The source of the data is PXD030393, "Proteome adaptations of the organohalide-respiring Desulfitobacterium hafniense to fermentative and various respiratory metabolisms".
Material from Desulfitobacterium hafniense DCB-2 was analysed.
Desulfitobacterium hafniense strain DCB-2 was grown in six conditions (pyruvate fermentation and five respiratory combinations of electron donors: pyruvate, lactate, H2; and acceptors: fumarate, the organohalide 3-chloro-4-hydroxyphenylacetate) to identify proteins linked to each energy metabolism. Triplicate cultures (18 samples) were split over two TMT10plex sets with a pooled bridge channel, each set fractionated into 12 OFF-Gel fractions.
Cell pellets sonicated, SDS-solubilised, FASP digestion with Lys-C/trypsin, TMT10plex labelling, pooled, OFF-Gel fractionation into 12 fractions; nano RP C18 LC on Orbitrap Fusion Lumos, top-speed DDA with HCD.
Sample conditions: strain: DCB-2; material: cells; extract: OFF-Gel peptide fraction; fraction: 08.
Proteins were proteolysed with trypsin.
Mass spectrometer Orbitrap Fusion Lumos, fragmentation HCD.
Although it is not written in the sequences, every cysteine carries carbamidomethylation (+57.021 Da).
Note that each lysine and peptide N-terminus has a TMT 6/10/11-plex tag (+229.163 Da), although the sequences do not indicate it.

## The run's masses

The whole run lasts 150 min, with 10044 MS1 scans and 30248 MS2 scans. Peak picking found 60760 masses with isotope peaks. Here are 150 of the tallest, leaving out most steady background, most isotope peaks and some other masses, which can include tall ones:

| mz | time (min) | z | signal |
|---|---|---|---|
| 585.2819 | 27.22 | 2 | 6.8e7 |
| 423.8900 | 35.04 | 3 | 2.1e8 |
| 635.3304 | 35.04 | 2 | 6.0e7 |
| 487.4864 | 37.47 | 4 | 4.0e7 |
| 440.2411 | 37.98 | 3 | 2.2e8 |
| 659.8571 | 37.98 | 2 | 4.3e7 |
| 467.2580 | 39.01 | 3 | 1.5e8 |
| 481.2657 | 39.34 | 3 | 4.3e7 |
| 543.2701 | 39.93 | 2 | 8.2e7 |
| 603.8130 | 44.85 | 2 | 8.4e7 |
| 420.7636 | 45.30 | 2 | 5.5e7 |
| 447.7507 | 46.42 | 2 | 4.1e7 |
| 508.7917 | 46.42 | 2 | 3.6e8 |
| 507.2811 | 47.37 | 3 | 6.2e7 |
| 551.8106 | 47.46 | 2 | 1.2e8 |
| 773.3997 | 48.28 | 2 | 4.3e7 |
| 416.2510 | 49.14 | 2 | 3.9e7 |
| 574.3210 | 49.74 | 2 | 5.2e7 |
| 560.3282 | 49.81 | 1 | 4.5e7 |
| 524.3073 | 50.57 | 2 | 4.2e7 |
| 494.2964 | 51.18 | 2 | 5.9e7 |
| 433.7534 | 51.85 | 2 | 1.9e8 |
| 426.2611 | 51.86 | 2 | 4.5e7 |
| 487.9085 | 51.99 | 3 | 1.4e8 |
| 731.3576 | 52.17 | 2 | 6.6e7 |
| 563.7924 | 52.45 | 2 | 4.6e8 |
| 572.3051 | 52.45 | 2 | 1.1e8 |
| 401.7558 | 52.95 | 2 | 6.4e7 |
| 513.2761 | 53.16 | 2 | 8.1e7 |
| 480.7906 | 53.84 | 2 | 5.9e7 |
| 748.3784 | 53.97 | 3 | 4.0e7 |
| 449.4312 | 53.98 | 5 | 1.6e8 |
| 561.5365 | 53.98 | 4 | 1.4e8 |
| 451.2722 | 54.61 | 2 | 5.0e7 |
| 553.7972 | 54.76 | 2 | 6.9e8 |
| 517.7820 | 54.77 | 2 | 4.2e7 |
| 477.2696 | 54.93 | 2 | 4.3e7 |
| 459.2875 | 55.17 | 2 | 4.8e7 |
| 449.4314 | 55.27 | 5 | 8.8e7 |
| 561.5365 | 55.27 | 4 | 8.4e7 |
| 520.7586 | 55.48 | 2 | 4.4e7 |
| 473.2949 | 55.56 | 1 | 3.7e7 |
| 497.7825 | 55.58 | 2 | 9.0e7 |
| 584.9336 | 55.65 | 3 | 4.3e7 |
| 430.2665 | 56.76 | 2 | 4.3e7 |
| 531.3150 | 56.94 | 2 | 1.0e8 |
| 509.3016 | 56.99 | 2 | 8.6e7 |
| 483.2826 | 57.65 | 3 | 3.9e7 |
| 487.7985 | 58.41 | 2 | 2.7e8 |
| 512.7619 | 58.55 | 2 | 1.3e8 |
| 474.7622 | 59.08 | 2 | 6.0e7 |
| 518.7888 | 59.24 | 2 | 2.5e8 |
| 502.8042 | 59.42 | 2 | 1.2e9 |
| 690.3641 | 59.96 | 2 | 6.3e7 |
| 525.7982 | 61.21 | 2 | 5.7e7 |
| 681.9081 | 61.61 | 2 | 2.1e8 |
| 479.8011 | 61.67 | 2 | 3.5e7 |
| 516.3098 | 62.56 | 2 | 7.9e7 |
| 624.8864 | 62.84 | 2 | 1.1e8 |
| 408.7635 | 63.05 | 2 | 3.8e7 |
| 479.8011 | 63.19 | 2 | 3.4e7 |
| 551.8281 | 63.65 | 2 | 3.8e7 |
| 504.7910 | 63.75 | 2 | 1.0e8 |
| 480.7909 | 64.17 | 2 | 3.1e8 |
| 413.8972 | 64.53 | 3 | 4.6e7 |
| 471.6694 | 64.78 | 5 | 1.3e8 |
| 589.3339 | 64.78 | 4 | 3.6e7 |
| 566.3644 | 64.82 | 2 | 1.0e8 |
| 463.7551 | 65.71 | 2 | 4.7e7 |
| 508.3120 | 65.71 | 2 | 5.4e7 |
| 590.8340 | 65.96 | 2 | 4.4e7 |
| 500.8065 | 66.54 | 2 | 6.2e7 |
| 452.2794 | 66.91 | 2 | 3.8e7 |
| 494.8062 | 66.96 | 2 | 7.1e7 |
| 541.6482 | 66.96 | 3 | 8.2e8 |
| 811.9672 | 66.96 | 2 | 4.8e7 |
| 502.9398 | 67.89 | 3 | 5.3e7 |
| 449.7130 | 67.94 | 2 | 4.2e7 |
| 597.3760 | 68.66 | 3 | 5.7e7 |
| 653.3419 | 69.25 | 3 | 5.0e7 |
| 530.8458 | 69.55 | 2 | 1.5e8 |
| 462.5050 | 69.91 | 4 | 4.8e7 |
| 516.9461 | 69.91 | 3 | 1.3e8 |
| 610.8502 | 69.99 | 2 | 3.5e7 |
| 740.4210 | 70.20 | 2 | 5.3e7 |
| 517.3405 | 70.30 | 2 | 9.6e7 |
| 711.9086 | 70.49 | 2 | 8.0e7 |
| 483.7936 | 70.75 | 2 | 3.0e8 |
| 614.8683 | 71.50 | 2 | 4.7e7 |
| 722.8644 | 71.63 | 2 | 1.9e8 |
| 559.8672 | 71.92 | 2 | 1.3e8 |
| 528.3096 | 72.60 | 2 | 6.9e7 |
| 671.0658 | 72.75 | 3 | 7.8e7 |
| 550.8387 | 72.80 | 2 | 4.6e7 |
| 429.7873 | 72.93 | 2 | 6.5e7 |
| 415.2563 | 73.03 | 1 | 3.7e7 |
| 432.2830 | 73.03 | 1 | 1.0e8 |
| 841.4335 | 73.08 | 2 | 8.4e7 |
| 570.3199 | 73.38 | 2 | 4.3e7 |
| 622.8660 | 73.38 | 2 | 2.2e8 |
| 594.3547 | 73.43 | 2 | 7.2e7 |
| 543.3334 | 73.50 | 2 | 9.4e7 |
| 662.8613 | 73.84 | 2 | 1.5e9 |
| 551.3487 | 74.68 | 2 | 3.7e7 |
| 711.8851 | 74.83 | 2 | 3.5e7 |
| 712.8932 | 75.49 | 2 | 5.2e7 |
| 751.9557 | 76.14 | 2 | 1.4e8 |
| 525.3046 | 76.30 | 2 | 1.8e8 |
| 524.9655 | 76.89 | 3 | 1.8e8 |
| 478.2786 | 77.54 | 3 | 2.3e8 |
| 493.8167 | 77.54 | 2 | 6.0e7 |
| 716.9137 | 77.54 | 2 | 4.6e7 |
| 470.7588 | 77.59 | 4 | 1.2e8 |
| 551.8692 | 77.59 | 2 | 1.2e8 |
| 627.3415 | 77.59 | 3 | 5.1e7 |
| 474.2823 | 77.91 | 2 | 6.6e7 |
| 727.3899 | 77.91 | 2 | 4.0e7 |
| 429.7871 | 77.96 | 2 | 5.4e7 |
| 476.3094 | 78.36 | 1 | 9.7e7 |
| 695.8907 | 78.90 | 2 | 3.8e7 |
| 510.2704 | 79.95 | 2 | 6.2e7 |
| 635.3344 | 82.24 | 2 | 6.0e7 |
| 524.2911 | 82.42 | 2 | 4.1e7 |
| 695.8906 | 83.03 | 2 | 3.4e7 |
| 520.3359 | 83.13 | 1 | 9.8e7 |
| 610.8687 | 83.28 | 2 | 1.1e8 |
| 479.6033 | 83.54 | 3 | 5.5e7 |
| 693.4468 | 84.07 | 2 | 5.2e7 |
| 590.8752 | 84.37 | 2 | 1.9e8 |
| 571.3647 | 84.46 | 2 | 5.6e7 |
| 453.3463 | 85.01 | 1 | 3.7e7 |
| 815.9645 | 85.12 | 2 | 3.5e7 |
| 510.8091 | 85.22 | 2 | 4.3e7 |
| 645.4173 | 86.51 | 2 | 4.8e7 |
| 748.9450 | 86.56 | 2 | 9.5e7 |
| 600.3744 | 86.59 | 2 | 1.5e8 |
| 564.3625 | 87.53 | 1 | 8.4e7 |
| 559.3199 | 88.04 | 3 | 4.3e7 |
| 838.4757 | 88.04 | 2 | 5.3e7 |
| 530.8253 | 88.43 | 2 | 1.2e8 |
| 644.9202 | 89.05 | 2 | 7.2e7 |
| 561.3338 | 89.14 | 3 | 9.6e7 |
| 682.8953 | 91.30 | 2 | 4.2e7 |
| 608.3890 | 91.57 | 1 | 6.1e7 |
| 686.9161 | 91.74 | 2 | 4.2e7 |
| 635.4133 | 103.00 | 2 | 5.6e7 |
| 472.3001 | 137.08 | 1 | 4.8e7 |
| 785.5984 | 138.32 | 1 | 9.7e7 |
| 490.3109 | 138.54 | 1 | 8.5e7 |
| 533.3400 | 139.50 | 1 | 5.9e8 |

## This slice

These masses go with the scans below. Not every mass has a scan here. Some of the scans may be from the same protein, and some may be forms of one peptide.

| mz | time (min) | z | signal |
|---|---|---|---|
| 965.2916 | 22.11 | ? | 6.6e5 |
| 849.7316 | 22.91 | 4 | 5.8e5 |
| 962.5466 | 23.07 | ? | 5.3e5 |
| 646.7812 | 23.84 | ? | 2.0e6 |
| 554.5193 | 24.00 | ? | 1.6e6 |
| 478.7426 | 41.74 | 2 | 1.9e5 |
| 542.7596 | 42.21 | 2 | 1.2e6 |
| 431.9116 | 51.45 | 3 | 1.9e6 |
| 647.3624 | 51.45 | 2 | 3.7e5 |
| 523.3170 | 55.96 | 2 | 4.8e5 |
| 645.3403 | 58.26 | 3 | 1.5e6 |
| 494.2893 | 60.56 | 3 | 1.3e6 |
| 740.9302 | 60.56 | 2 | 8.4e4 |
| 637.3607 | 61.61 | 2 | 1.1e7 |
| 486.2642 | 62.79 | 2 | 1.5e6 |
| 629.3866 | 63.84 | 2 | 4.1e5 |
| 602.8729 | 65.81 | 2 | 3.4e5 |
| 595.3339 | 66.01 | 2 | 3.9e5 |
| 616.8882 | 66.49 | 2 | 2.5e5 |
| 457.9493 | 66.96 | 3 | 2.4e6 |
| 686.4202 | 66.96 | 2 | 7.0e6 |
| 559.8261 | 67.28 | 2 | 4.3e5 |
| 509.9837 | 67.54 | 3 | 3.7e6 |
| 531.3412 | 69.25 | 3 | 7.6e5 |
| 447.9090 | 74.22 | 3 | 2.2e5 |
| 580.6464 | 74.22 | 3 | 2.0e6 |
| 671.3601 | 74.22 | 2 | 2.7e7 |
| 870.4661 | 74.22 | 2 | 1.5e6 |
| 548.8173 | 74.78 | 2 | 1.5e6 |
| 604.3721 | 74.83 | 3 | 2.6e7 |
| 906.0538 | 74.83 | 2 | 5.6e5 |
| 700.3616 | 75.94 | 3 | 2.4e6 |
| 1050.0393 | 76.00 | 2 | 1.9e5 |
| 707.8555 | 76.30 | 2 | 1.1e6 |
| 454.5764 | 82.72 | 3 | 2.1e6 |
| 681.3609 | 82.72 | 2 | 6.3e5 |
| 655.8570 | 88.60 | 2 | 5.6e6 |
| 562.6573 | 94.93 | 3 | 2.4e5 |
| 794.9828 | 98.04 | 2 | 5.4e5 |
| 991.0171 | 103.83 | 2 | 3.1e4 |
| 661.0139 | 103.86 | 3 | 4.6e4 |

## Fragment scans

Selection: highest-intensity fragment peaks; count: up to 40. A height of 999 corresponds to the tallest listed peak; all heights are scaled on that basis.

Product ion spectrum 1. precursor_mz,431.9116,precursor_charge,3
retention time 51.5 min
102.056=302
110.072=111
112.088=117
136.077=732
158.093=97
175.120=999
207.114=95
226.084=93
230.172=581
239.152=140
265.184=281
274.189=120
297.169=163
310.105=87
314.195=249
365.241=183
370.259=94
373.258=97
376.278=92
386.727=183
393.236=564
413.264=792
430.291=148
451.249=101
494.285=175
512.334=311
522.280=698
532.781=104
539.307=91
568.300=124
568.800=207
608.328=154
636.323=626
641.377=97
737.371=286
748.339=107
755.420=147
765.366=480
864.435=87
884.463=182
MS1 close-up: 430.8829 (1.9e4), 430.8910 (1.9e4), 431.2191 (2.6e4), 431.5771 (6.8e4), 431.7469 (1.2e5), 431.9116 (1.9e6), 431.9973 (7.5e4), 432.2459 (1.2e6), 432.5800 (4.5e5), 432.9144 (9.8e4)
Explained peaks:
  175.120 y1
  430.291 y3
  265.184 y4 2+
  386.727 y6 2+
  451.249 y7 2+
  393.236 b1
  522.280 b2
  636.323 b3
  765.366 b4
  864.435 b5
  158.093 y1-NH3
  314.195 y2-NH3
  413.264 y3-NH3
  512.334 y4-NH3
  641.377 y5-NH3
  755.420 y6-NH3
  884.463 y7-NH3
  748.339 b4-NH3
  365.241 a1
  494.285 a2
  608.328 a3
  737.371 a4
  102.056 immonium E
  112.088 immonium R-NH3
  136.077 immonium Y
  230.172 whole tag
Suggested sequence: YENEVVRR
Certainty: very high
Protein: Large ribosomal subunit protein uL6 (rplF, B8G1Y1)

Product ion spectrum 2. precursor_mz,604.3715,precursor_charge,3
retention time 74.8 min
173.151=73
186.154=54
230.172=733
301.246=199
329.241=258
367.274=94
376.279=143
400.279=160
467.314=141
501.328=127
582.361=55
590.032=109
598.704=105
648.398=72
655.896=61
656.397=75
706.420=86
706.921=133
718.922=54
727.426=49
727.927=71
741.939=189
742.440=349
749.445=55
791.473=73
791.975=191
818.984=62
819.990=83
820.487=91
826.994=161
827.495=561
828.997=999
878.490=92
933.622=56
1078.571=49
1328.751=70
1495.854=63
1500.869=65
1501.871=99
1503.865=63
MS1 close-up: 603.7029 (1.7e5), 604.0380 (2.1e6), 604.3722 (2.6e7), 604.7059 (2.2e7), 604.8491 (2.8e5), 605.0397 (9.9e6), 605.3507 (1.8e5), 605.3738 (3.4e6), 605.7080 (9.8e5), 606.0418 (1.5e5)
Explained peaks:
  376.279 y1
  367.274 y2 2+
  933.622 y4
  467.314 y4 2+
  582.361 y6 2+
  655.896 y7 2+
  706.420 y8 2+
  741.939 y9 2+
  329.241 b1
  400.279 b2
  501.328 b3
  648.398 b4
  749.445 b5
  878.490 b6
  1078.571 b8
  301.246 a1
  230.172 whole tag
  656.397 y7 2+ 13C
  706.921 y8 2+ 13C
Suggested sequence: VATFTEAEKK
Certainty: very high
Protein: Peptidoglycan-binding LysM (Dhaf_2242, B8FSR2)

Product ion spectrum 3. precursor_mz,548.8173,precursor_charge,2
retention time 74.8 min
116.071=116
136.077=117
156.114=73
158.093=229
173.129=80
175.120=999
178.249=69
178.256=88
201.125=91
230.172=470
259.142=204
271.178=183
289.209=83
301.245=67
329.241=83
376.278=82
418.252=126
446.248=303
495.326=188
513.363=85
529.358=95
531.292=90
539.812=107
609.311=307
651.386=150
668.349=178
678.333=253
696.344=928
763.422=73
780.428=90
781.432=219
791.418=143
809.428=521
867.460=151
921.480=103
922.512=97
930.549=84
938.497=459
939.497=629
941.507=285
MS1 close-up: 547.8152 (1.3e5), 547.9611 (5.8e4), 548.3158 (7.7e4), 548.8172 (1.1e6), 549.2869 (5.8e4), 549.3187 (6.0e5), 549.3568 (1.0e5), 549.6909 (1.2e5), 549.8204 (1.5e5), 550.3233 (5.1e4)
Explained peaks:
  175.120 y1
  651.386 y5
  780.428 y6
  446.248 b2
  609.311 b3
  696.344 b4
  809.428 b5
  922.512 b6
  158.093 y1-NH3
  271.178 y2-NH3
  678.333 b4-H2O
  791.418 b5-H2O
  289.209 a1
  418.252 a2
  668.349 a4
  781.432 a5
  539.812 precursor-H2O 2+
  173.129 internal SL-CO
  201.125 internal SL
  136.077 immonium Y
  230.172 whole tag
Suggested sequence: SEYSLLR
Certainty: very high
Protein: Alanine dehydrogenase (Dhaf_2068, B8FRW7)

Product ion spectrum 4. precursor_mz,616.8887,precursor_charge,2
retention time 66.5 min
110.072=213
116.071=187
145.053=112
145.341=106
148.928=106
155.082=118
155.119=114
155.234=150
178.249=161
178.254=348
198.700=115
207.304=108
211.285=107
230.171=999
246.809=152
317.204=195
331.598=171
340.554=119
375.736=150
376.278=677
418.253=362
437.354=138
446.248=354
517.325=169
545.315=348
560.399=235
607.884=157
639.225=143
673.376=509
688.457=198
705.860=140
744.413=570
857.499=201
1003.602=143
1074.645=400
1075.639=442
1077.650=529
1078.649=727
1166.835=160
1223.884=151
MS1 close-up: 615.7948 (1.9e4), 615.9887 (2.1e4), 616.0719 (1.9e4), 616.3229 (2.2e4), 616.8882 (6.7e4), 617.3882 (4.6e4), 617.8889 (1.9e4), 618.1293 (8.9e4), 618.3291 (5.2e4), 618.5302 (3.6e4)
Explained peaks:
  376.278 y1
  560.399 y3
  688.457 y4
  317.204 b1
  446.248 b2
  545.315 b3
  673.376 b4
  744.413 b5
  857.499 b6
  418.253 a2
  517.325 a3
  607.884 precursor-H2O 2+
  230.171 whole tag
Suggested sequence: SEVQAIK
Certainty: very high
Protein: Uncharacterized protein (Dhaf_0076, B8FY40)

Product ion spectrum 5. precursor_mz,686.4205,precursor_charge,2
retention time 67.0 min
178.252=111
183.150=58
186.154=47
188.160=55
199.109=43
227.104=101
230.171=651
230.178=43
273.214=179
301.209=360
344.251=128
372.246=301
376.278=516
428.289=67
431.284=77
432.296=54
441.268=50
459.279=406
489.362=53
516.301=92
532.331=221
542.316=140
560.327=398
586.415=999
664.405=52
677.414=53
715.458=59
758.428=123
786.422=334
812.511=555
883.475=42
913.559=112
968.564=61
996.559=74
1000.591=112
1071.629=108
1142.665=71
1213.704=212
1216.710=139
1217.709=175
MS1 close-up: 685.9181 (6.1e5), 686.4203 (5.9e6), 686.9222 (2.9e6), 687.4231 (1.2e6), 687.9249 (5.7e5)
Explained peaks:
  376.278 y1
  489.362 y2
  586.415 y3
  715.458 y4
  812.511 y5
  913.559 y6
  1000.591 y7
  1071.629 y8
  301.209 b1
  372.246 b2
  459.279 b3
  560.327 b4
  786.422 b6
  883.475 b7
  996.559 b8
  441.268 b3-H2O
  542.316 b4-H2O
  273.214 a1
  344.251 a2
  431.284 a3
  532.331 a4
  758.428 a6
  968.564 a8
  677.414 precursor-H2O 2+
  199.109 internal TP
  227.104 internal PE
  230.171 whole tag
Suggested sequence: AASTPEPIK
Certainty: very high
Protein: Uncharacterized protein (Dhaf_3720, B8FRH6)

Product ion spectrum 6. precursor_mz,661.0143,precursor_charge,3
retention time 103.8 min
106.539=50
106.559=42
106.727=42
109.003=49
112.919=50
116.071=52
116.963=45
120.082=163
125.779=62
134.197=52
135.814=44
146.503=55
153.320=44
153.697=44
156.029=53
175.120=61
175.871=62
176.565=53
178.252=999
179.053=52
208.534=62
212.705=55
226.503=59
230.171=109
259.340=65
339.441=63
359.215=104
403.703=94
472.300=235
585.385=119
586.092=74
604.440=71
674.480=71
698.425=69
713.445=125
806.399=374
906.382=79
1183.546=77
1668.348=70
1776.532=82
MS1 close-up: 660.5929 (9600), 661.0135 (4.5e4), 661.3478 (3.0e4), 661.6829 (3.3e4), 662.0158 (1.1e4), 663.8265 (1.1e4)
Explained peaks:
  175.120 y1
  806.399 y7
  403.703 y7 2+
  359.215 b1
  472.300 b2
  585.385 b3
  713.445 b4
  120.082 immonium F
  230.171 whole tag
Suggested sequence: ELIQNNSFPGGFSWR
Certainty: high
Protein: Carboxyl-terminal protease (Dhaf_4427, B8FVN0)

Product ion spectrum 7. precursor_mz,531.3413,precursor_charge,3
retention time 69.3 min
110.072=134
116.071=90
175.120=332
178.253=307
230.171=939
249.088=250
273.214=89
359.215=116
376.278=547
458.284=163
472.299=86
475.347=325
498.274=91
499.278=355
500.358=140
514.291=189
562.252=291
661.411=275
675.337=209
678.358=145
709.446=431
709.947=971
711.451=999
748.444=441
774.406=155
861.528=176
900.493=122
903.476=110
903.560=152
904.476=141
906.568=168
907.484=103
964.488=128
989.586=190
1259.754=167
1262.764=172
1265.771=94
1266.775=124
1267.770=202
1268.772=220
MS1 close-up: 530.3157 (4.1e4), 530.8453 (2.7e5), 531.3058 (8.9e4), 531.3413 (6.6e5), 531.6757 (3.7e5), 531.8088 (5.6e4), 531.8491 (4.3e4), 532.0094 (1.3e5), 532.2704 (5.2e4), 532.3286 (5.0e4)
Explained peaks: nothing assigned
Suggested sequence: no confident match

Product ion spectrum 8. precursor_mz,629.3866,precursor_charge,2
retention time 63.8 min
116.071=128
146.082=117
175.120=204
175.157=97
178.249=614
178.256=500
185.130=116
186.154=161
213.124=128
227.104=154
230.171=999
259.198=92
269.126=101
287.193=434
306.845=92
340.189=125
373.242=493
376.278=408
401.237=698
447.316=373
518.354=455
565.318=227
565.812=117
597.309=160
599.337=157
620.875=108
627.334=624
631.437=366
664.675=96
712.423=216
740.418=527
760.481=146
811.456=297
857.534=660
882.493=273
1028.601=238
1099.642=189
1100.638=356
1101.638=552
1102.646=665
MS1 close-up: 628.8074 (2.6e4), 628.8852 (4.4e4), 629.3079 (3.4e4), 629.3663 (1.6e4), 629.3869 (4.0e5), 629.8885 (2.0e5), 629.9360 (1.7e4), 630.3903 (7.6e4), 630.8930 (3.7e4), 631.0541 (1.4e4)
Explained peaks:
  376.278 y1
  447.316 y2
  518.354 y3
  631.437 y4
  760.481 y5
  857.534 y6
  287.193 b1
  401.237 b2
  627.334 b4
  740.418 b5
  811.456 b6
  882.493 b7
  259.198 a1
  373.242 a2
  599.337 a4
  712.423 a5
  620.875 precursor-NH3 2+
  185.130 internal LA
  227.104 internal PE
  340.189 internal PEL
  230.171 whole tag
Suggested sequence: GNPELAAK
Certainty: very high
Protein: Molybdopterin oxidoreductase (Dhaf_3471, B8FQ28)

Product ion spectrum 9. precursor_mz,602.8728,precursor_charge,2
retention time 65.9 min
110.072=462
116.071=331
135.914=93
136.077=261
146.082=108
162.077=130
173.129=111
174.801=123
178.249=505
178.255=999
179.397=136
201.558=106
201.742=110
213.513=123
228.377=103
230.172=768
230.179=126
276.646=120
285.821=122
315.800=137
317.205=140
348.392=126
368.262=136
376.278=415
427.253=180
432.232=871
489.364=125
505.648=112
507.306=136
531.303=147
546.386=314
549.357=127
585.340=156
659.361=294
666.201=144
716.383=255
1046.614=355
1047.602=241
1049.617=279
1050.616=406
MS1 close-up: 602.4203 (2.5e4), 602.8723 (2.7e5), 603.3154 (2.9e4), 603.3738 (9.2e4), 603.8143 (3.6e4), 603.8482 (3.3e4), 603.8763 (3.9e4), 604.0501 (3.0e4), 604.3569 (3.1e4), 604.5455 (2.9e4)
Explained peaks:
  376.278 y1
  489.364 y2
  546.386 y3
  317.205 b1
  432.232 b2
  531.303 b3
  659.361 b4
  716.383 b5
  230.172 whole tag
Suggested sequence: SDVQGLK
Certainty: very high
Protein: Uncharacterized protein (Dhaf_0076, B8FY40)

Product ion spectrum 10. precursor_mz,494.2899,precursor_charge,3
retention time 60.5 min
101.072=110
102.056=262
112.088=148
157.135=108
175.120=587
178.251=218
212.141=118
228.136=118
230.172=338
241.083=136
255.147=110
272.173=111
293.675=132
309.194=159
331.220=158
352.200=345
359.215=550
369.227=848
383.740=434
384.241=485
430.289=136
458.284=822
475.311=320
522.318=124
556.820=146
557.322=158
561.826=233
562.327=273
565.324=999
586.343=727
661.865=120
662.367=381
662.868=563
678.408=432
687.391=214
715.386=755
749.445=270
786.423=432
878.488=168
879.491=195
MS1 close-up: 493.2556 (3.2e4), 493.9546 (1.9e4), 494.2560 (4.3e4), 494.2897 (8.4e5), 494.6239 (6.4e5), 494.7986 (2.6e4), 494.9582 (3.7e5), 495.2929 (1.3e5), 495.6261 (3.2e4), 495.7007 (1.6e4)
Explained peaks:
  175.120 y1
  272.173 y2
  369.227 y3
  383.740 y7 2+
  561.826 y10 2+
  359.215 b1
  458.284 b2
  586.343 b3
  715.386 b4
  786.423 b5
  556.820 b8 2+
  255.147 y2-NH3
  352.200 y3-NH3
  565.324 y5-NH3
  678.408 y6-NH3
  749.445 y7-NH3
  878.488 y8-NH3
  331.220 a1
  430.289 a2
  687.391 a4
  228.136 internal VQ
  101.072 immonium Q
  102.056 immonium E
  112.088 immonium R-NH3
  230.172 whole tag
  557.322 b8 2+ 13C
  562.327 y10 2+ 13C
Suggested sequence: EVQEALGRPPR
Certainty: very high
Protein: Aminotransferase class V (Dhaf_2388, B8FTI3)

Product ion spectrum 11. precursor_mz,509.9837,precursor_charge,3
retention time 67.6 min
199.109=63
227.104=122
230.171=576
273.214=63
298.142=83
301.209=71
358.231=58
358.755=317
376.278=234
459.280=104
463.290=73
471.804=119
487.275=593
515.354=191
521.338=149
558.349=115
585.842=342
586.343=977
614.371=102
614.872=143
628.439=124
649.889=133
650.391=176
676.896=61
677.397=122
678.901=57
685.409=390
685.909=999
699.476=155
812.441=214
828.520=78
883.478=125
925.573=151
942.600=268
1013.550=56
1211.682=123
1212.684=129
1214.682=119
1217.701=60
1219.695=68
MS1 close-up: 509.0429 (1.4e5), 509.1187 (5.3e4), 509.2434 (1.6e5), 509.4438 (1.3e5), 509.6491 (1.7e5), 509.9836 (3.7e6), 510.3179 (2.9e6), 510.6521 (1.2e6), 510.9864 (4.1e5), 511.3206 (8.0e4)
Explained peaks:
  376.278 y1
  358.755 y4 2+
  942.600 y6
  471.804 y6 2+
  521.338 y7 2+
  614.371 y9 2+
  301.209 b1
  358.231 b2
  487.275 b3
  586.343 b4
  812.441 b6
  883.478 b7
  515.354 y2-NH3
  628.439 y3-NH3
  699.476 y4-NH3
  828.520 y5-NH3
  925.573 y6-NH3
  463.290 y6-NH3 2+
  273.214 a1
  459.280 a3
  558.349 a4
  199.109 internal PE-CO
  227.104 internal PE
  298.142 internal PEA
  230.171 whole tag
  614.872 y9 2+ 13C
Suggested sequence: AGEVPEAIRK
Certainty: very high
Protein: Small ribosomal subunit protein uS5 (rpsE, B8G1Y3)

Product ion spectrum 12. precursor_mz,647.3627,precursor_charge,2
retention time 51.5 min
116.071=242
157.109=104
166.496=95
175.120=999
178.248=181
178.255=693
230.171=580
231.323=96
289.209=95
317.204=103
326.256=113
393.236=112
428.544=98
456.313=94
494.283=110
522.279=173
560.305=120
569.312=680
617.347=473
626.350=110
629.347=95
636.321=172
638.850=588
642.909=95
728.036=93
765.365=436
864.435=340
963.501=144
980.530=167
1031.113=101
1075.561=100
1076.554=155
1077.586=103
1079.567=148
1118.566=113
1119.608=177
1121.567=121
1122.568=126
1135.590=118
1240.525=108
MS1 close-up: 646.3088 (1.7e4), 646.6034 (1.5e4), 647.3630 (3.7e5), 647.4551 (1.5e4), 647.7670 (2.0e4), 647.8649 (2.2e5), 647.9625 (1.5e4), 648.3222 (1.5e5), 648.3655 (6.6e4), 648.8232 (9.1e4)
Same neutral mass as scan 1, at another charge and at about the same time. The peaks in common include scan 1's b1, b2, b3, b4, b5 and y1.
Explained peaks:
  175.120 y1
  393.236 b1
  522.279 b2
  636.321 b3
  765.365 b4
  864.435 b5
  963.501 b6
  1119.608 b7
  560.305 b7 2+
  157.109 y1-H2O
  494.283 a2
  638.850 precursor-NH3 2+
  230.171 whole tag
Suggested sequence: YENEVVRR
Certainty: very high
Protein: Large ribosomal subunit protein uL6 (rplF, B8G1Y1)

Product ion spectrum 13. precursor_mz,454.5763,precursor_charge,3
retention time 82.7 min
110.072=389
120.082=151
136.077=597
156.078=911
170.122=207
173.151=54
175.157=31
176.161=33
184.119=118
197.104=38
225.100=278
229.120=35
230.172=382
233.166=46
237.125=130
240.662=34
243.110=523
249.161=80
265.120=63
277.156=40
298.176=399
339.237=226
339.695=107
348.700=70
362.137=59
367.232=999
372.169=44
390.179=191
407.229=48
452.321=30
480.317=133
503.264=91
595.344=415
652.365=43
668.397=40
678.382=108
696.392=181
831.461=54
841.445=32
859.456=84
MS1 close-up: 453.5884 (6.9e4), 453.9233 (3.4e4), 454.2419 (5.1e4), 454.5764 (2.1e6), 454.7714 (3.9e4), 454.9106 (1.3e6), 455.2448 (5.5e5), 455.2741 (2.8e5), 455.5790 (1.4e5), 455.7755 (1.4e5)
Explained peaks:
  156.078 y1
  243.110 y2
  390.179 y3
  503.264 y4
  367.232 b1
  184.119 b1 2+
  480.317 b2
  240.662 b2 2+
  595.344 b3
  298.176 b3 2+
  696.392 b4
  348.700 b4 2+
  859.456 b5
  225.100 y2-H2O
  372.169 y3-H2O
  678.382 b4-H2O
  339.695 b4-H2O 2+
  841.445 b5-H2O
  339.237 a1
  452.321 a2
  668.397 a4
  831.461 a5
  229.120 internal LD
  237.125 internal TY-CO
  249.161 internal YL-CO
  265.120 internal TY
  277.156 internal YL
  110.072 immonium H
  120.082 immonium F
  136.077 immonium Y
  230.172 whole tag
Suggested sequence: HLDTYLFSH
Certainty: very high
Protein: pPIWI-RE three-gene island domain-containing protein (Dhaf_0646, B8FVS5)

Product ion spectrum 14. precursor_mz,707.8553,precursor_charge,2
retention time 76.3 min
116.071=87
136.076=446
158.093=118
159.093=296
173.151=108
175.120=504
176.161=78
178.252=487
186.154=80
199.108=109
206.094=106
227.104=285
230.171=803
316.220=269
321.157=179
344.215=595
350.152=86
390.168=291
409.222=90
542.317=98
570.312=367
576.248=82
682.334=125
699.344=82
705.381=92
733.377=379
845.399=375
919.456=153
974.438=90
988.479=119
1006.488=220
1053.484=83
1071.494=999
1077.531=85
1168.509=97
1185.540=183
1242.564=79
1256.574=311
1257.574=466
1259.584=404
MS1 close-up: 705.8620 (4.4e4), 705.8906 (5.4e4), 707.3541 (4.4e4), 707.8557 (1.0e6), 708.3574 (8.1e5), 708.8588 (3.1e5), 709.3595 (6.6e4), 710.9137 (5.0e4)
Explained peaks:
  175.120 y1
  409.222 y3
  682.334 y5
  845.399 y6
  974.438 y7
  1071.494 y8
  344.215 b1
  570.312 b3
  733.377 b4
  919.456 b5
  1006.488 b6
  1077.531 b7
  158.093 y1-NH3
  321.157 y2-NH3
  1053.484 y8-H2O
  988.479 b6-H2O
  316.220 a1
  542.317 a3
  705.381 a4
  699.344 precursor-NH3 2+
  199.108 internal PE-CO
  227.104 internal PE
  350.152 internal YW
  390.168 internal PEY
  576.248 internal PEYW
  136.076 immonium Y
  159.093 immonium W
  230.171 whole tag
Suggested sequence: NPEYWSAYR
Certainty: very high
Protein: Carboxyl-terminal protease (Dhaf_4427, B8FVN0)

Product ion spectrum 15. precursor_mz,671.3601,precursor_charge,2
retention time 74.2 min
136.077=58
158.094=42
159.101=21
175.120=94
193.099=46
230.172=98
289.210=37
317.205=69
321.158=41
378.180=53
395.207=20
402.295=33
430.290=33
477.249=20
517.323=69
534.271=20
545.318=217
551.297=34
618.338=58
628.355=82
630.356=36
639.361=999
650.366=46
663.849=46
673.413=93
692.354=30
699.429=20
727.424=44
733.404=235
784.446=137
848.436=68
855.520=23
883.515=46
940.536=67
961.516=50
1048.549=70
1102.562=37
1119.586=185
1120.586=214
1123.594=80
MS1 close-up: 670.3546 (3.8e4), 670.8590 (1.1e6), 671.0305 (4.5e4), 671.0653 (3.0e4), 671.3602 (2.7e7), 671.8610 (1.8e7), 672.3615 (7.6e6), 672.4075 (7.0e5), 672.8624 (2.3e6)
Explained peaks:
  175.120 y1
  395.207 y3
  551.297 y5
  650.366 y6
  317.205 b1
  430.290 b2
  545.318 b3
  692.354 b4
  158.094 y1-NH3
  321.158 y2-NH3
  378.180 y3-NH3
  477.249 y4-NH3
  534.271 y5-NH3
  733.404 y7-CH4SO
  848.436 y8-CH4SO
  961.516 y9-CH4SO
  628.355 b4-CH4SO
  727.424 b5-CH4SO
  784.446 b6-CH4SO
  883.515 b7-CH4SO
  940.536 b8-CH4SO
  289.210 a1
  402.295 a2
  517.323 a3
  639.361 precursor-CH4SO 2+
  136.077 immonium Y
  230.172 whole tag
Suggested sequence: SLDM[+15.9949]VGVGYR
Certainty: very high
Protein: Large ribosomal subunit protein uL6 (rplF, B8G1Y1)

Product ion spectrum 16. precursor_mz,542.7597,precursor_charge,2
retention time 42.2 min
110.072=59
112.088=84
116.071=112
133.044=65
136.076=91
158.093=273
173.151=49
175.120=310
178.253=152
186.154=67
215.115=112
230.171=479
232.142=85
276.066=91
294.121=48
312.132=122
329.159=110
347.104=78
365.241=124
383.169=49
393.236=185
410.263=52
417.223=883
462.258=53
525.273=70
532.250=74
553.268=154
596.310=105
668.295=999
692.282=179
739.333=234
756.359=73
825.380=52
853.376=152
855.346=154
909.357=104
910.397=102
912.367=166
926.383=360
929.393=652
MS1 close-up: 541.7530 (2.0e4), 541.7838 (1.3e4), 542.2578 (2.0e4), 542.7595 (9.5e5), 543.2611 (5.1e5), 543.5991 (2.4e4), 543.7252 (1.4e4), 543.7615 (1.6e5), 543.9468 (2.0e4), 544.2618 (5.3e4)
Explained peaks:
  175.120 y1
  232.142 y2
  417.223 y4
  532.250 y5
  692.282 y6
  393.236 b1
  553.268 b2
  668.295 b3
  739.333 b4
  853.376 b5
  910.397 b6
  158.093 y1-NH3
  215.115 y2-NH3
  329.159 y3-NH3
  365.241 a1
  525.273 a2
  825.380 a5
  276.066 internal CD
  347.104 internal CDA
  112.088 immonium R-NH3
  133.044 immonium C(cam)
  136.076 immonium Y
  230.171 whole tag
Suggested sequence: YCDANGR
Certainty: very high
Protein: Peptidoglycan-binding LysM (Dhaf_2242, B8FSR2)

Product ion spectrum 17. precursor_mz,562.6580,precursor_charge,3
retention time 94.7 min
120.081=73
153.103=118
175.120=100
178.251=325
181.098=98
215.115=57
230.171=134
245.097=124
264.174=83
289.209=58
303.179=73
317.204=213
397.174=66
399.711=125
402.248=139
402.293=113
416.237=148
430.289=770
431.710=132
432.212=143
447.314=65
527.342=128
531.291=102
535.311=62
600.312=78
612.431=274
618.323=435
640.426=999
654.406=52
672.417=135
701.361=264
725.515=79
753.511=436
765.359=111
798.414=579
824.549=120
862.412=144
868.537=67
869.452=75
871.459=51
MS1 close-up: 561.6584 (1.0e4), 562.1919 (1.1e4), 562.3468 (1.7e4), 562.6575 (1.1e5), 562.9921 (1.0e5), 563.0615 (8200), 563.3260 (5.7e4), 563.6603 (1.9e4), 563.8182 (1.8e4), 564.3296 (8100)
Explained peaks:
  175.120 y1
  303.179 y3
  402.248 y4
  531.291 y5
  618.323 y6
  765.359 y7
  862.412 y8
  431.710 y8 2+
  317.204 b1
  430.289 b2
  527.342 b3
  640.426 b4
  753.511 b5
  824.549 b6
  215.115 y2-NH3
  600.312 y6-H2O
  701.361 y7-CH4SO
  798.414 y8-CH4SO
  399.711 y8-CH4SO 2+
  869.452 y9-CH4SO
  289.209 a1
  402.293 a2
  612.431 a4
  725.515 a5
  245.097 internal PM[+15.9949]
  230.171 whole tag
  432.212 y8 2+ 13C
Suggested sequence: SLPLLAPM[+15.9949]SEVAGR
Certainty: very high
Protein: Alanine dehydrogenase (Dhaf_2068, B8FRW7)

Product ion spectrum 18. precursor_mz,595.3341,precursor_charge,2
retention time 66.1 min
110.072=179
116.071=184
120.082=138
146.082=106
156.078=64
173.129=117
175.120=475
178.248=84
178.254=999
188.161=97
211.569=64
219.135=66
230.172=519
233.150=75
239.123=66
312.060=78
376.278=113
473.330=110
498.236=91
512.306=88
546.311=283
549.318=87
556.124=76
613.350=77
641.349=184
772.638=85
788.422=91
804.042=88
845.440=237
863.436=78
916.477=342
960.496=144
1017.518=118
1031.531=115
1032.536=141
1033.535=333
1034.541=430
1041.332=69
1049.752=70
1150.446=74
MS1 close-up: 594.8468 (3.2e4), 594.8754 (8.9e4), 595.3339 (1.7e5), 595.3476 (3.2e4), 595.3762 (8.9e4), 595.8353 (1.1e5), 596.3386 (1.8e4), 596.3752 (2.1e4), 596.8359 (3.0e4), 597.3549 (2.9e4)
Explained peaks:
  175.120 y1
  549.318 y5
  863.436 y8
  512.306 b3
  641.349 b4
  788.422 b5
  845.440 b6
  916.477 b7
  613.350 a4
  120.082 immonium F
  230.172 whole tag
Suggested sequence: PQGEFGAVR
Certainty: very high
Protein: Molybdopterin oxidoreductase (Dhaf_3471, B8FQ28)

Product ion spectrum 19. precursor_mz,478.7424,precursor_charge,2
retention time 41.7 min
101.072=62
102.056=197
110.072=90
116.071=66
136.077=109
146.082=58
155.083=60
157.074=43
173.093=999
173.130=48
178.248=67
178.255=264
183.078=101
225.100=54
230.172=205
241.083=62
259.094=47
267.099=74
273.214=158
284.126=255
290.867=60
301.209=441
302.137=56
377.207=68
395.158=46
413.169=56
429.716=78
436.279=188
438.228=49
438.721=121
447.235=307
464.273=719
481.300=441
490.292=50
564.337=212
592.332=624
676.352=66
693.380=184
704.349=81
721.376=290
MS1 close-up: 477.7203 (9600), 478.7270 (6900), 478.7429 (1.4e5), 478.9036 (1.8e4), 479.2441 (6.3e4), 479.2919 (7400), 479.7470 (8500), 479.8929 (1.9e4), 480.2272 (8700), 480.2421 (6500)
Explained peaks: nothing assigned
Suggested sequence: no peptide assigned

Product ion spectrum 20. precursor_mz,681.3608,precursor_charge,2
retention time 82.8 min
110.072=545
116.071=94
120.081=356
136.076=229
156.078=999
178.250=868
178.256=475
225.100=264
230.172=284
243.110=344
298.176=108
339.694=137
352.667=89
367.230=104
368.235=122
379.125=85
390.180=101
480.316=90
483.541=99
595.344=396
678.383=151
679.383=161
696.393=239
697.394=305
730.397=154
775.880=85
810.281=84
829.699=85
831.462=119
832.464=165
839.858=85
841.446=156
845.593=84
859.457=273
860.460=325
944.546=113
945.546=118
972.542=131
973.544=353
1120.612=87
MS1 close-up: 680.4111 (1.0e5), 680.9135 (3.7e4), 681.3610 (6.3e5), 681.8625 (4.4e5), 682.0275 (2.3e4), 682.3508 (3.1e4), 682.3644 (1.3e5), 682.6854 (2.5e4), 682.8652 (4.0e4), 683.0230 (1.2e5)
Same neutral mass as scan 13, at another charge and at about the same time. The peaks in common include that scan's b1, b2, b3, b4, b5, y1, y2 and y3.
Explained peaks:
  156.078 y1
  243.110 y2
  390.180 y3
  367.230 b1
  480.316 b2
  595.344 b3
  696.393 b4
  859.457 b5
  972.542 b6
  225.100 y2-H2O
  678.383 b4-H2O
  339.694 b4-H2O 2+
  841.446 b5-H2O
  831.462 a5
  944.546 a6
  110.072 immonium H
  120.081 immonium F
  136.076 immonium Y
  230.172 whole tag
  945.546 a6 13C
Suggested sequence: HLDTYLFSH
Certainty: very high
Protein: pPIWI-RE three-gene island domain-containing protein (Dhaf_0646, B8FVS5)

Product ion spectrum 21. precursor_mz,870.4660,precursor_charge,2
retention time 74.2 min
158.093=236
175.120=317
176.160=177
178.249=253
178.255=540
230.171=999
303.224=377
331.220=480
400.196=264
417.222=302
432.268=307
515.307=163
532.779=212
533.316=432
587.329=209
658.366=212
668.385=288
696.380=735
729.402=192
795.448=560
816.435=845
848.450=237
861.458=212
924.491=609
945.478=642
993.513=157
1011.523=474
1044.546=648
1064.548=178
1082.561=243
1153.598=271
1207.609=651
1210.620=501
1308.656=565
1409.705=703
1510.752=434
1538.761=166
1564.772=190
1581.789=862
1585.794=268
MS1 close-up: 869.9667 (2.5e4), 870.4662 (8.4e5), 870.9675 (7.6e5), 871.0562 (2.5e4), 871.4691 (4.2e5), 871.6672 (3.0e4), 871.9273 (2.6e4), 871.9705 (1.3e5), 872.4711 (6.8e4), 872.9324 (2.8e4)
Explained peaks:
  175.120 y1
  417.222 y5
  587.329 y7
  658.366 y8
  729.402 y9
  816.435 y10
  945.478 y11
  1044.546 y12
  1207.609 y13
  1308.656 y14
  1409.705 y15
  331.220 b1
  432.268 b2
  533.316 b3
  696.380 b4
  795.448 b5
  924.491 b6
  1011.523 b7
  1082.561 b8
  1153.598 b9
  1210.620 b10
  158.093 y1-NH3
  400.196 y5-NH3
  515.307 b3-H2O
  993.513 b7-H2O
  1064.548 b8-H2O
  303.224 a1
  668.385 a4
  861.458 precursor-H2O 2+
  230.171 whole tag
Suggested sequence: TTTYVESAAGIGAGGR
Certainty: very high
Protein: Xanthine/uracil/vitamin C permease (Dhaf_4073, B8FT66)

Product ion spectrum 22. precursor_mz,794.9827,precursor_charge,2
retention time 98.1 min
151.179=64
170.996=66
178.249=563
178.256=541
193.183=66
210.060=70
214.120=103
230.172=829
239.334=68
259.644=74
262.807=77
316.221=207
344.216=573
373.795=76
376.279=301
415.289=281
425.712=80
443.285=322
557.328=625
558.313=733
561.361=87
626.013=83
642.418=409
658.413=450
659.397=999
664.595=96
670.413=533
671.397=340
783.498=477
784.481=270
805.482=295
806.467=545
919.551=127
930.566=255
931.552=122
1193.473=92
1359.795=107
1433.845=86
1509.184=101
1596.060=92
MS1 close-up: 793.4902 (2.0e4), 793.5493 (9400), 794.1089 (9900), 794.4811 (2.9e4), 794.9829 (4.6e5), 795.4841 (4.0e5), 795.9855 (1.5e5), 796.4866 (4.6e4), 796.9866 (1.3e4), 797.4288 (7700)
Explained peaks:
  376.279 y1
  659.397 y4
  806.467 y5
  919.551 y6
  344.216 b1
  443.285 b2
  557.328 b3
  670.413 b4
  783.498 b5
  930.566 b6
  316.221 a1
  415.289 a2
  642.418 a4
  214.120 internal VN
  230.172 whole tag
Suggested sequence: NVNLIFPGQ[+0.9840]K
Certainty: low
Protein: Peptidoglycan-binding LysM (Dhaf_2242, B8FSR2), if the peptide is right

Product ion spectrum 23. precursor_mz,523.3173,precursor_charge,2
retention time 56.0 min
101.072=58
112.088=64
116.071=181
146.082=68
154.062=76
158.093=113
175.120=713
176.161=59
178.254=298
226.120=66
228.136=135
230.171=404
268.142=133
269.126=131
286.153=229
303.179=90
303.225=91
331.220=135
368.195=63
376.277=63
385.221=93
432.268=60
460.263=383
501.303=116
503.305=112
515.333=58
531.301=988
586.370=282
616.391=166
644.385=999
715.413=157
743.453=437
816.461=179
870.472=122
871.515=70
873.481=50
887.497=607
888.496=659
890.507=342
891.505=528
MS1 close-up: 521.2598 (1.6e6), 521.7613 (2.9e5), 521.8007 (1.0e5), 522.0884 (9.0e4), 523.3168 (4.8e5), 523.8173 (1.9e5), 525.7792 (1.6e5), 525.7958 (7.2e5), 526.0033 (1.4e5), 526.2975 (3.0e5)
Explained peaks:
  175.120 y1
  303.179 y2
  515.333 y4
  586.370 y5
  715.413 y6
  331.220 b1
  460.263 b2
  531.301 b3
  644.385 b4
  743.453 b5
  871.515 b6
  158.093 y1-NH3
  286.153 y2-NH3
  385.221 y3-NH3
  303.225 a1
  432.268 a2
  503.305 a3
  616.391 a4
  228.136 internal VQ
  101.072 immonium Q
  112.088 immonium R-NH3
  230.171 whole tag
Suggested sequence: TEAIVQR
Certainty: very high
Protein: ABC transporter related (Dhaf_2246, B8FSR6)

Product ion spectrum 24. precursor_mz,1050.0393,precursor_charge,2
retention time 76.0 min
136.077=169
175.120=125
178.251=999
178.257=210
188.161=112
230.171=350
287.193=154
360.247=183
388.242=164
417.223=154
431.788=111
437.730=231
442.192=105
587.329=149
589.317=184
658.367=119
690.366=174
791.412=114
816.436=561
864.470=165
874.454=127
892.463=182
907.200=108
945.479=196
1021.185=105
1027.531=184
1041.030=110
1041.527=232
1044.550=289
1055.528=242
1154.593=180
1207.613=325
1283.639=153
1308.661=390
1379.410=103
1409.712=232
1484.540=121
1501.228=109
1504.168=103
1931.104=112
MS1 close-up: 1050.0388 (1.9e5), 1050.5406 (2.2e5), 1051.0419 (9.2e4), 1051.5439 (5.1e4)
Relative to scan 21, this peptide measures about 359.15 Da heavier. The peaks in common include scan 21's y7, y8, y10, y11, y12, y13, y14 and y15. Moved by the same mass: scan 21's b1 to 690.366 (b5 here), b2 to 791.412 (b6 here), b3 to 892.463 (b7 here), b4 to 1055.528 (b8 here), b5 to 1154.593 (b9 here).
Explained peaks:
  175.120 y1
  417.223 y5
  587.329 y7
  658.367 y8
  816.436 y10
  945.479 y11
  1044.550 y12
  1207.613 y13
  1308.661 y14
  1409.712 y15
  287.193 b1
  388.242 b2
  589.317 b4
  690.366 b5
  791.412 b6
  892.463 b7
  1055.528 b8
  1154.593 b9
  1283.639 b10
  1027.531 y12-NH3
  874.454 b7-H2O
  360.247 a2
  864.470 a7
  1041.030 precursor-H2O 2+
  1041.527 precursor-NH3 2+
  136.077 immonium Y
  230.171 whole tag
Suggested sequence: GTSNTTTYVESAAGIGAGGR
Certainty: very high
Protein: Xanthine/uracil/vitamin C permease (Dhaf_4073, B8FT66)

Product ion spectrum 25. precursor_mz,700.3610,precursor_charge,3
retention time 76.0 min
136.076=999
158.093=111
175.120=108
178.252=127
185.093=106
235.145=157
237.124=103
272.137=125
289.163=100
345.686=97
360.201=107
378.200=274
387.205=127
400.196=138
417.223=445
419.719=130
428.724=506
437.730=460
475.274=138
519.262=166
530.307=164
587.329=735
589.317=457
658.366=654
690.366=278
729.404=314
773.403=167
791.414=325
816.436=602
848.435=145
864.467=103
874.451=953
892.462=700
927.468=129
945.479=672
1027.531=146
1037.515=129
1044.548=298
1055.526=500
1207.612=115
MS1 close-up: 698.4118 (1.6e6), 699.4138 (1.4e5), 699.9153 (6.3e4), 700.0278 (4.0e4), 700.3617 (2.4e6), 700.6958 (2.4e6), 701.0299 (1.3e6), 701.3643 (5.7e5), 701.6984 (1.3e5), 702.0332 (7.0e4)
The same neutral mass as scan 24, in a different charge state and at about the same time. Recurring here: scan 24's y1, y5, y7, y8, y10, y11, y12 and y13.
Explained peaks:
  175.120 y1
  289.163 y3
  360.201 y4
  417.223 y5
  530.307 y6
  587.329 y7
  658.366 y8
  729.404 y9
  816.436 y10
  945.479 y11
  1044.548 y12
  1207.612 y13
  475.274 b3
  589.317 b4
  690.366 b5
  791.414 b6
  892.462 b7
  1055.526 b8
  158.093 y1-NH3
  272.137 y3-NH3
  400.196 y5-NH3
  927.468 y11-H2O
  1027.531 y12-NH3
  773.403 b6-H2O
  874.451 b7-H2O
  1037.515 b8-H2O
  864.467 a7
  136.076 immonium Y
Suggested sequence: GTSNTTTYVESAAGIGAGGR
Certainty: very high
Protein: Xanthine/uracil/vitamin C permease (Dhaf_4073, B8FT66)

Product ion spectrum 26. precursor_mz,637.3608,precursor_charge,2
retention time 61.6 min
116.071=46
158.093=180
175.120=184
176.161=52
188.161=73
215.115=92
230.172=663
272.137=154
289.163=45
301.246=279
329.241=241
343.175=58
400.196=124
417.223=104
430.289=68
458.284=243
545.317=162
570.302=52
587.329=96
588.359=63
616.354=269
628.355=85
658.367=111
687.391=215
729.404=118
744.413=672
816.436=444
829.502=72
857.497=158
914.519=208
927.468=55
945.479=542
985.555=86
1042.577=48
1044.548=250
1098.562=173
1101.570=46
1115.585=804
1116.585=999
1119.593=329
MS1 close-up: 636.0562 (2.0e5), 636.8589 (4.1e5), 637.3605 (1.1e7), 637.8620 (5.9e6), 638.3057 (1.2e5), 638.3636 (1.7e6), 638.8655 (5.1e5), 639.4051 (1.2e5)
Against scan 21, this peptide measures about 466.21 Da lighter. Recurring here: that scan's y1, y5, y7, y8, y9, y10 and y11. Shifted by that mass: scan 21's b5 to 329.241 (b1 here), b6 to 458.284 (b2 here), b7 to 545.317 (b3 here), b8 to 616.354 (b4 here), b9 to 687.391 (b5 here).
Explained peaks:
  175.120 y1
  289.163 y3
  417.223 y5
  587.329 y7
  658.367 y8
  729.404 y9
  816.436 y10
  945.479 y11
  329.241 b1
  458.284 b2
  545.317 b3
  616.354 b4
  687.391 b5
  744.413 b6
  857.497 b7
  914.519 b8
  985.555 b9
  1042.577 b10
  158.093 y1-NH3
  215.115 y2-NH3
  272.137 y3-NH3
  343.175 y4-NH3
  400.196 y5-NH3
  570.302 y7-NH3
  927.468 y11-H2O
  301.246 a1
  430.289 a2
  588.359 a4
  829.502 a7
  628.355 precursor-H2O 2+
  230.172 whole tag
Suggested sequence: VESAAGIGAGGR
Certainty: very high
Protein: Xanthine/uracil/vitamin C permease (Dhaf_4073, B8FT66)

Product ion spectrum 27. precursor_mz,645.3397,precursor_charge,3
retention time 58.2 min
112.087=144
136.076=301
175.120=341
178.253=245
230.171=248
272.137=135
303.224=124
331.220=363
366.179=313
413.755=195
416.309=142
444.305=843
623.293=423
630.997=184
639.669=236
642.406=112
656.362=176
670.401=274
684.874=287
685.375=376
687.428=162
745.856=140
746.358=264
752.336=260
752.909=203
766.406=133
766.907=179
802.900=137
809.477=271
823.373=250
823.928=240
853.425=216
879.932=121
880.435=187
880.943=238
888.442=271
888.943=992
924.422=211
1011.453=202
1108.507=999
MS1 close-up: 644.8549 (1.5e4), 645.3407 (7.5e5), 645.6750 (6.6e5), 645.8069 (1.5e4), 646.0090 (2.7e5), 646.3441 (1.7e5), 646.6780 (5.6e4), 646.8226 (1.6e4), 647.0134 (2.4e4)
Explained peaks:
  175.120 y1
  623.293 y5
  752.336 y6
  823.373 y7
  924.422 y8
  1011.453 y9
  1108.507 y10
  745.856 y13 2+
  331.220 b1
  444.305 b2
  670.401 b4
  413.755 b5 2+
  656.362 b10 2+
  684.874 b11 2+
  766.406 b12 2+
  272.137 y2-NH3
  809.477 b5-NH3
  303.224 a1
  416.309 a2
  642.406 a4
  639.669 precursor-NH3 3+
  112.087 immonium R-NH3
  136.076 immonium Y
  230.171 whole tag
  685.375 b11 2+ 13C
  766.907 b12 2+ 13C
Suggested sequence: TLPERPSTAEGYNNR
Certainty: very high
Protein: Uncharacterized protein (Dhaf_0672, B8FVV1)

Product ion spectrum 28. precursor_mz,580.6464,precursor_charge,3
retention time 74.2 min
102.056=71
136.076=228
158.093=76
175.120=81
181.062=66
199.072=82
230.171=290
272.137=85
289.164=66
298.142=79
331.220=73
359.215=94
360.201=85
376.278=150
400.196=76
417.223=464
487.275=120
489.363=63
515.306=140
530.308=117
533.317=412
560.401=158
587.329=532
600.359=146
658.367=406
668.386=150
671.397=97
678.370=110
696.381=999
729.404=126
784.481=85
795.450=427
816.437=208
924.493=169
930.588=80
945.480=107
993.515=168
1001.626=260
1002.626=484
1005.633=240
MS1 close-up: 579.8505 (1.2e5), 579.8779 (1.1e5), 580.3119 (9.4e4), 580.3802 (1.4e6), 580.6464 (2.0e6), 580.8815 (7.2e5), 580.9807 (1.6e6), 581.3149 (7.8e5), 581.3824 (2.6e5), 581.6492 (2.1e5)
Same neutral mass as scan 21, in a different charge state and at about the same time. Recurring here: that scan's b6, y1, y5, y7, y8, y9, y10 and y11.
Explained peaks:
  175.120 y1
  289.164 y3
  360.201 y4
  417.223 y5
  530.308 y6
  587.329 y7
  658.367 y8
  729.404 y9
  816.437 y10
  945.480 y11
  331.220 b1
  533.317 b3
  696.381 b4
  795.450 b5
  924.493 b6
  158.093 y1-NH3
  272.137 y3-NH3
  400.196 y5-NH3
  515.306 b3-H2O
  678.370 b4-H2O
  993.515 b7-H2O
  668.386 a4
  102.056 immonium E
  136.076 immonium Y
  230.171 whole tag
Suggested sequence: TTTYVESAAGIGAGGR
Certainty: very high
Protein: Xanthine/uracil/vitamin C permease (Dhaf_4073, B8FT66)

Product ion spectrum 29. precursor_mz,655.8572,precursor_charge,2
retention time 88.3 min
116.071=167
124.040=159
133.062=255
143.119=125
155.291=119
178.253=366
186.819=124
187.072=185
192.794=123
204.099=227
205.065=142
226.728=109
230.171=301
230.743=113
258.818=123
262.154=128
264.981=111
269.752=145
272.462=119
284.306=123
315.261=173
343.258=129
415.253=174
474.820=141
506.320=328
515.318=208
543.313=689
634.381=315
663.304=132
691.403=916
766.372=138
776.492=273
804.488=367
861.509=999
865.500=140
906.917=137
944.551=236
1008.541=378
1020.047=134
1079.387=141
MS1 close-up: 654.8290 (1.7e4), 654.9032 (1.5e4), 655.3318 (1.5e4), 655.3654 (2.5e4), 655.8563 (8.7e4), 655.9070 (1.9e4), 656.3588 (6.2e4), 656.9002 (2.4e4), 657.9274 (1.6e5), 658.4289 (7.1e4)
Explained peaks:
  133.062 y1
  204.099 y2
  343.258 b1
  506.320 b2
  634.381 b3
  691.403 b4
  804.488 b5
  861.509 b6
  1008.541 b7
  187.072 y2-NH3
  944.551 b7-CH4SO
  315.261 a1
  776.492 a5
  205.065 internal GM[+15.9949]
  230.171 whole tag
Suggested sequence: LYQGIGM[+15.9949]VAN
Certainty: very high
Protein: Peptidoglycan-binding LysM (Dhaf_2242, B8FSR2)

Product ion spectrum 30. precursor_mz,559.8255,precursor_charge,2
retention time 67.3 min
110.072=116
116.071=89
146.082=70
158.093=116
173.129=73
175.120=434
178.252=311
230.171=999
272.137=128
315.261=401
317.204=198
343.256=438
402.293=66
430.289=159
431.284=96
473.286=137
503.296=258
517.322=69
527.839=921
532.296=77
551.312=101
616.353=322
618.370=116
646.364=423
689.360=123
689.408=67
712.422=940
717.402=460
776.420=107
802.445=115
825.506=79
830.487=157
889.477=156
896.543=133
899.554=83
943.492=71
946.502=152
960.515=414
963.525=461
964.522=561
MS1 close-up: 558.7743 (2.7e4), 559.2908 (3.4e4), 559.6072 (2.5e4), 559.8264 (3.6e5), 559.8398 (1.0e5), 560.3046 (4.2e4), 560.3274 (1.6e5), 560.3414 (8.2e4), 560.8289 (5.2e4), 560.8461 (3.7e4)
Explained peaks:
  175.120 y1
  473.286 y4
  689.360 y6
  802.445 y7
  317.204 b1
  430.289 b2
  517.322 b3
  646.364 b4
  717.402 b5
  830.487 b6
  158.093 y1-NH3
  272.137 y2-NH3
  402.293 a2
  618.370 a4
  689.408 a5
  551.312 precursor-NH3 2+
  230.171 whole tag
Suggested sequence: SISEALNR
Certainty: very high
Protein: Methyl-accepting chemotaxis sensory transducer (Dhaf_1122, B8FZV8)

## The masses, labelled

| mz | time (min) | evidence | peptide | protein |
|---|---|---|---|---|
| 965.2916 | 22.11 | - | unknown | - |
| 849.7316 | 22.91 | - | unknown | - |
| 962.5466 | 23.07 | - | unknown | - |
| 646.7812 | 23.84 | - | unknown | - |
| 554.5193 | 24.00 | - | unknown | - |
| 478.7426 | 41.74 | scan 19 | unknown | - |
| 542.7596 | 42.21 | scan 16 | YCDANGR | Peptidoglycan-binding LysM (B8FSR2) |
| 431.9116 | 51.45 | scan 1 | YENEVVRR | rplF |
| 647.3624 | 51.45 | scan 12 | YENEVVRR | rplF |
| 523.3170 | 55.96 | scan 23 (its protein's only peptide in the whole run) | TEAIVQR | ABC transporter related (B8FSR6) (rests on one peptide) |
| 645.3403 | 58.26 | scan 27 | TLPERPSTAEGYNNR | Uncharacterized protein (B8FVV1) |
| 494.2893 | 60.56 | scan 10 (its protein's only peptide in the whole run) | EVQEALGRPPR | Aminotransferase class V (B8FTI3) (rests on one peptide) |
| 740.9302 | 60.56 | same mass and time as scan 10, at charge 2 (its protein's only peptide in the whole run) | EVQEALGRPPR | Aminotransferase class V (B8FTI3) (rests on one peptide) |
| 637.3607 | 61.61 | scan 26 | VESAAGIGAGGR | Xanthine/uracil/vitamin C permease (B8FT66) |
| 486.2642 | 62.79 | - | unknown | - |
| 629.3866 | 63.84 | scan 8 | GNPELAAK | Molybdopterin oxidoreductase (B8FQ28) |
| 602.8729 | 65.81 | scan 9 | SDVQGLK | Uncharacterized protein (B8FY40) |
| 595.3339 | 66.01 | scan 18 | PQGEFGAVR | Molybdopterin oxidoreductase (B8FQ28) |
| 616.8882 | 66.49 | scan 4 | SEVQAIK | Uncharacterized protein (B8FY40) |
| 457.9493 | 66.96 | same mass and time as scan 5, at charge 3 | AASTPEPIK | Uncharacterized protein (B8FRH6) |
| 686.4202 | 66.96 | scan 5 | AASTPEPIK | Uncharacterized protein (B8FRH6) |
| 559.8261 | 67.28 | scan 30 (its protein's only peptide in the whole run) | SISEALNR | Methyl-accepting chemotaxis sensory transducer (B8FZV8) (rests on one peptide) |
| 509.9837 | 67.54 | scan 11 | AGEVPEAIRK | rpsE |
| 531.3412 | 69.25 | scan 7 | unknown | - |
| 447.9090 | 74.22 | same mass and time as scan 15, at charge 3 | SLDM[+15.9949]VGVGYR | rplF |
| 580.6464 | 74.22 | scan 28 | TTTYVESAAGIGAGGR | Xanthine/uracil/vitamin C permease (B8FT66) |
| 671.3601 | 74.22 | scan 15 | SLDM[+15.9949]VGVGYR | rplF |
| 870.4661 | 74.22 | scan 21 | TTTYVESAAGIGAGGR | Xanthine/uracil/vitamin C permease (B8FT66) |
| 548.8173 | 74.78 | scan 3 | SEYSLLR | Alanine dehydrogenase (B8FRW7) |
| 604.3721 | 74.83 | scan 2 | VATFTEAEKK | Peptidoglycan-binding LysM (B8FSR2) |
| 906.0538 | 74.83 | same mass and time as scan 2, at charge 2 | VATFTEAEKK | Peptidoglycan-binding LysM (B8FSR2) |
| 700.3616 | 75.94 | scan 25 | GTSNTTTYVESAAGIGAGGR | Xanthine/uracil/vitamin C permease (B8FT66) |
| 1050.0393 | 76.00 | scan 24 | GTSNTTTYVESAAGIGAGGR | Xanthine/uracil/vitamin C permease (B8FT66) |
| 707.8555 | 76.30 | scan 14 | NPEYWSAYR | Carboxyl-terminal protease (B8FVN0) |
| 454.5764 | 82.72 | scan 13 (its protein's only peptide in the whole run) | HLDTYLFSH | pPIWI-RE three-gene island domain-containing protein (B8FVS5) (rests on one peptide) |
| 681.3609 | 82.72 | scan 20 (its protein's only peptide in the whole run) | HLDTYLFSH | pPIWI-RE three-gene island domain-containing protein (B8FVS5) (rests on one peptide) |
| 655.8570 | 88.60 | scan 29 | LYQGIGM[+15.9949]VAN | Peptidoglycan-binding LysM (B8FSR2) |
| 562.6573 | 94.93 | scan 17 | SLPLLAPM[+15.9949]SEVAGR | Alanine dehydrogenase (B8FRW7) |
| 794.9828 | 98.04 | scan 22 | NVNLIFPGQ[+0.9840]K (only a guess) | Peptidoglycan-binding LysM (B8FSR2), if the peptide is right |
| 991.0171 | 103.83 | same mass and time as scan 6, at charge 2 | ELIQNNSFPGGFSWR | Carboxyl-terminal protease (B8FVN0) |
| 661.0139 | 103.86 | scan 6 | ELIQNNSFPGGFSWR | Carboxyl-terminal protease (B8FVN0) |

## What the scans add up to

- Scans 1, 12 and 15: 2 peptides of Large ribosomal subunit protein uL6 (rplF, B8G1Y1). These scans cover residues 86-95 and 164-171 of its 184 residues.
- Scans 2, 16 and 29: 3 peptides of Peptidoglycan-binding LysM (Dhaf_2242, B8FSR2). These scans cover residues 141-150, 266-272 and 290-299 of its 334 residues. Scan 22 may belong here too.
- Scans 3 and 17: 2 peptides of Alanine dehydrogenase (Dhaf_2068, B8FRW7). These scans cover residues 80-86 and 126-139 of its 371 residues.
- Scans 4 and 9: 2 peptides of Uncharacterized protein (Dhaf_0076, B8FY40). These scans cover residues 56-62 and 70-76 of its 133 residues.
- Scans 6 and 14: 2 peptides of Carboxyl-terminal protease (Dhaf_4427, B8FVN0). These scans cover residues 407-430 of its 554 residues.
- Scans 8 and 18: 2 peptides of Molybdopterin oxidoreductase (Dhaf_3471, B8FQ28). These scans cover residues 451-459 and 653-660 of its 778 residues.
- Scans 21, 24, 25, 26 and 28: 3 peptides of Xanthine/uracil/vitamin C permease (Dhaf_4073, B8FT66). These scans cover residues 334-353 of its 470 residues.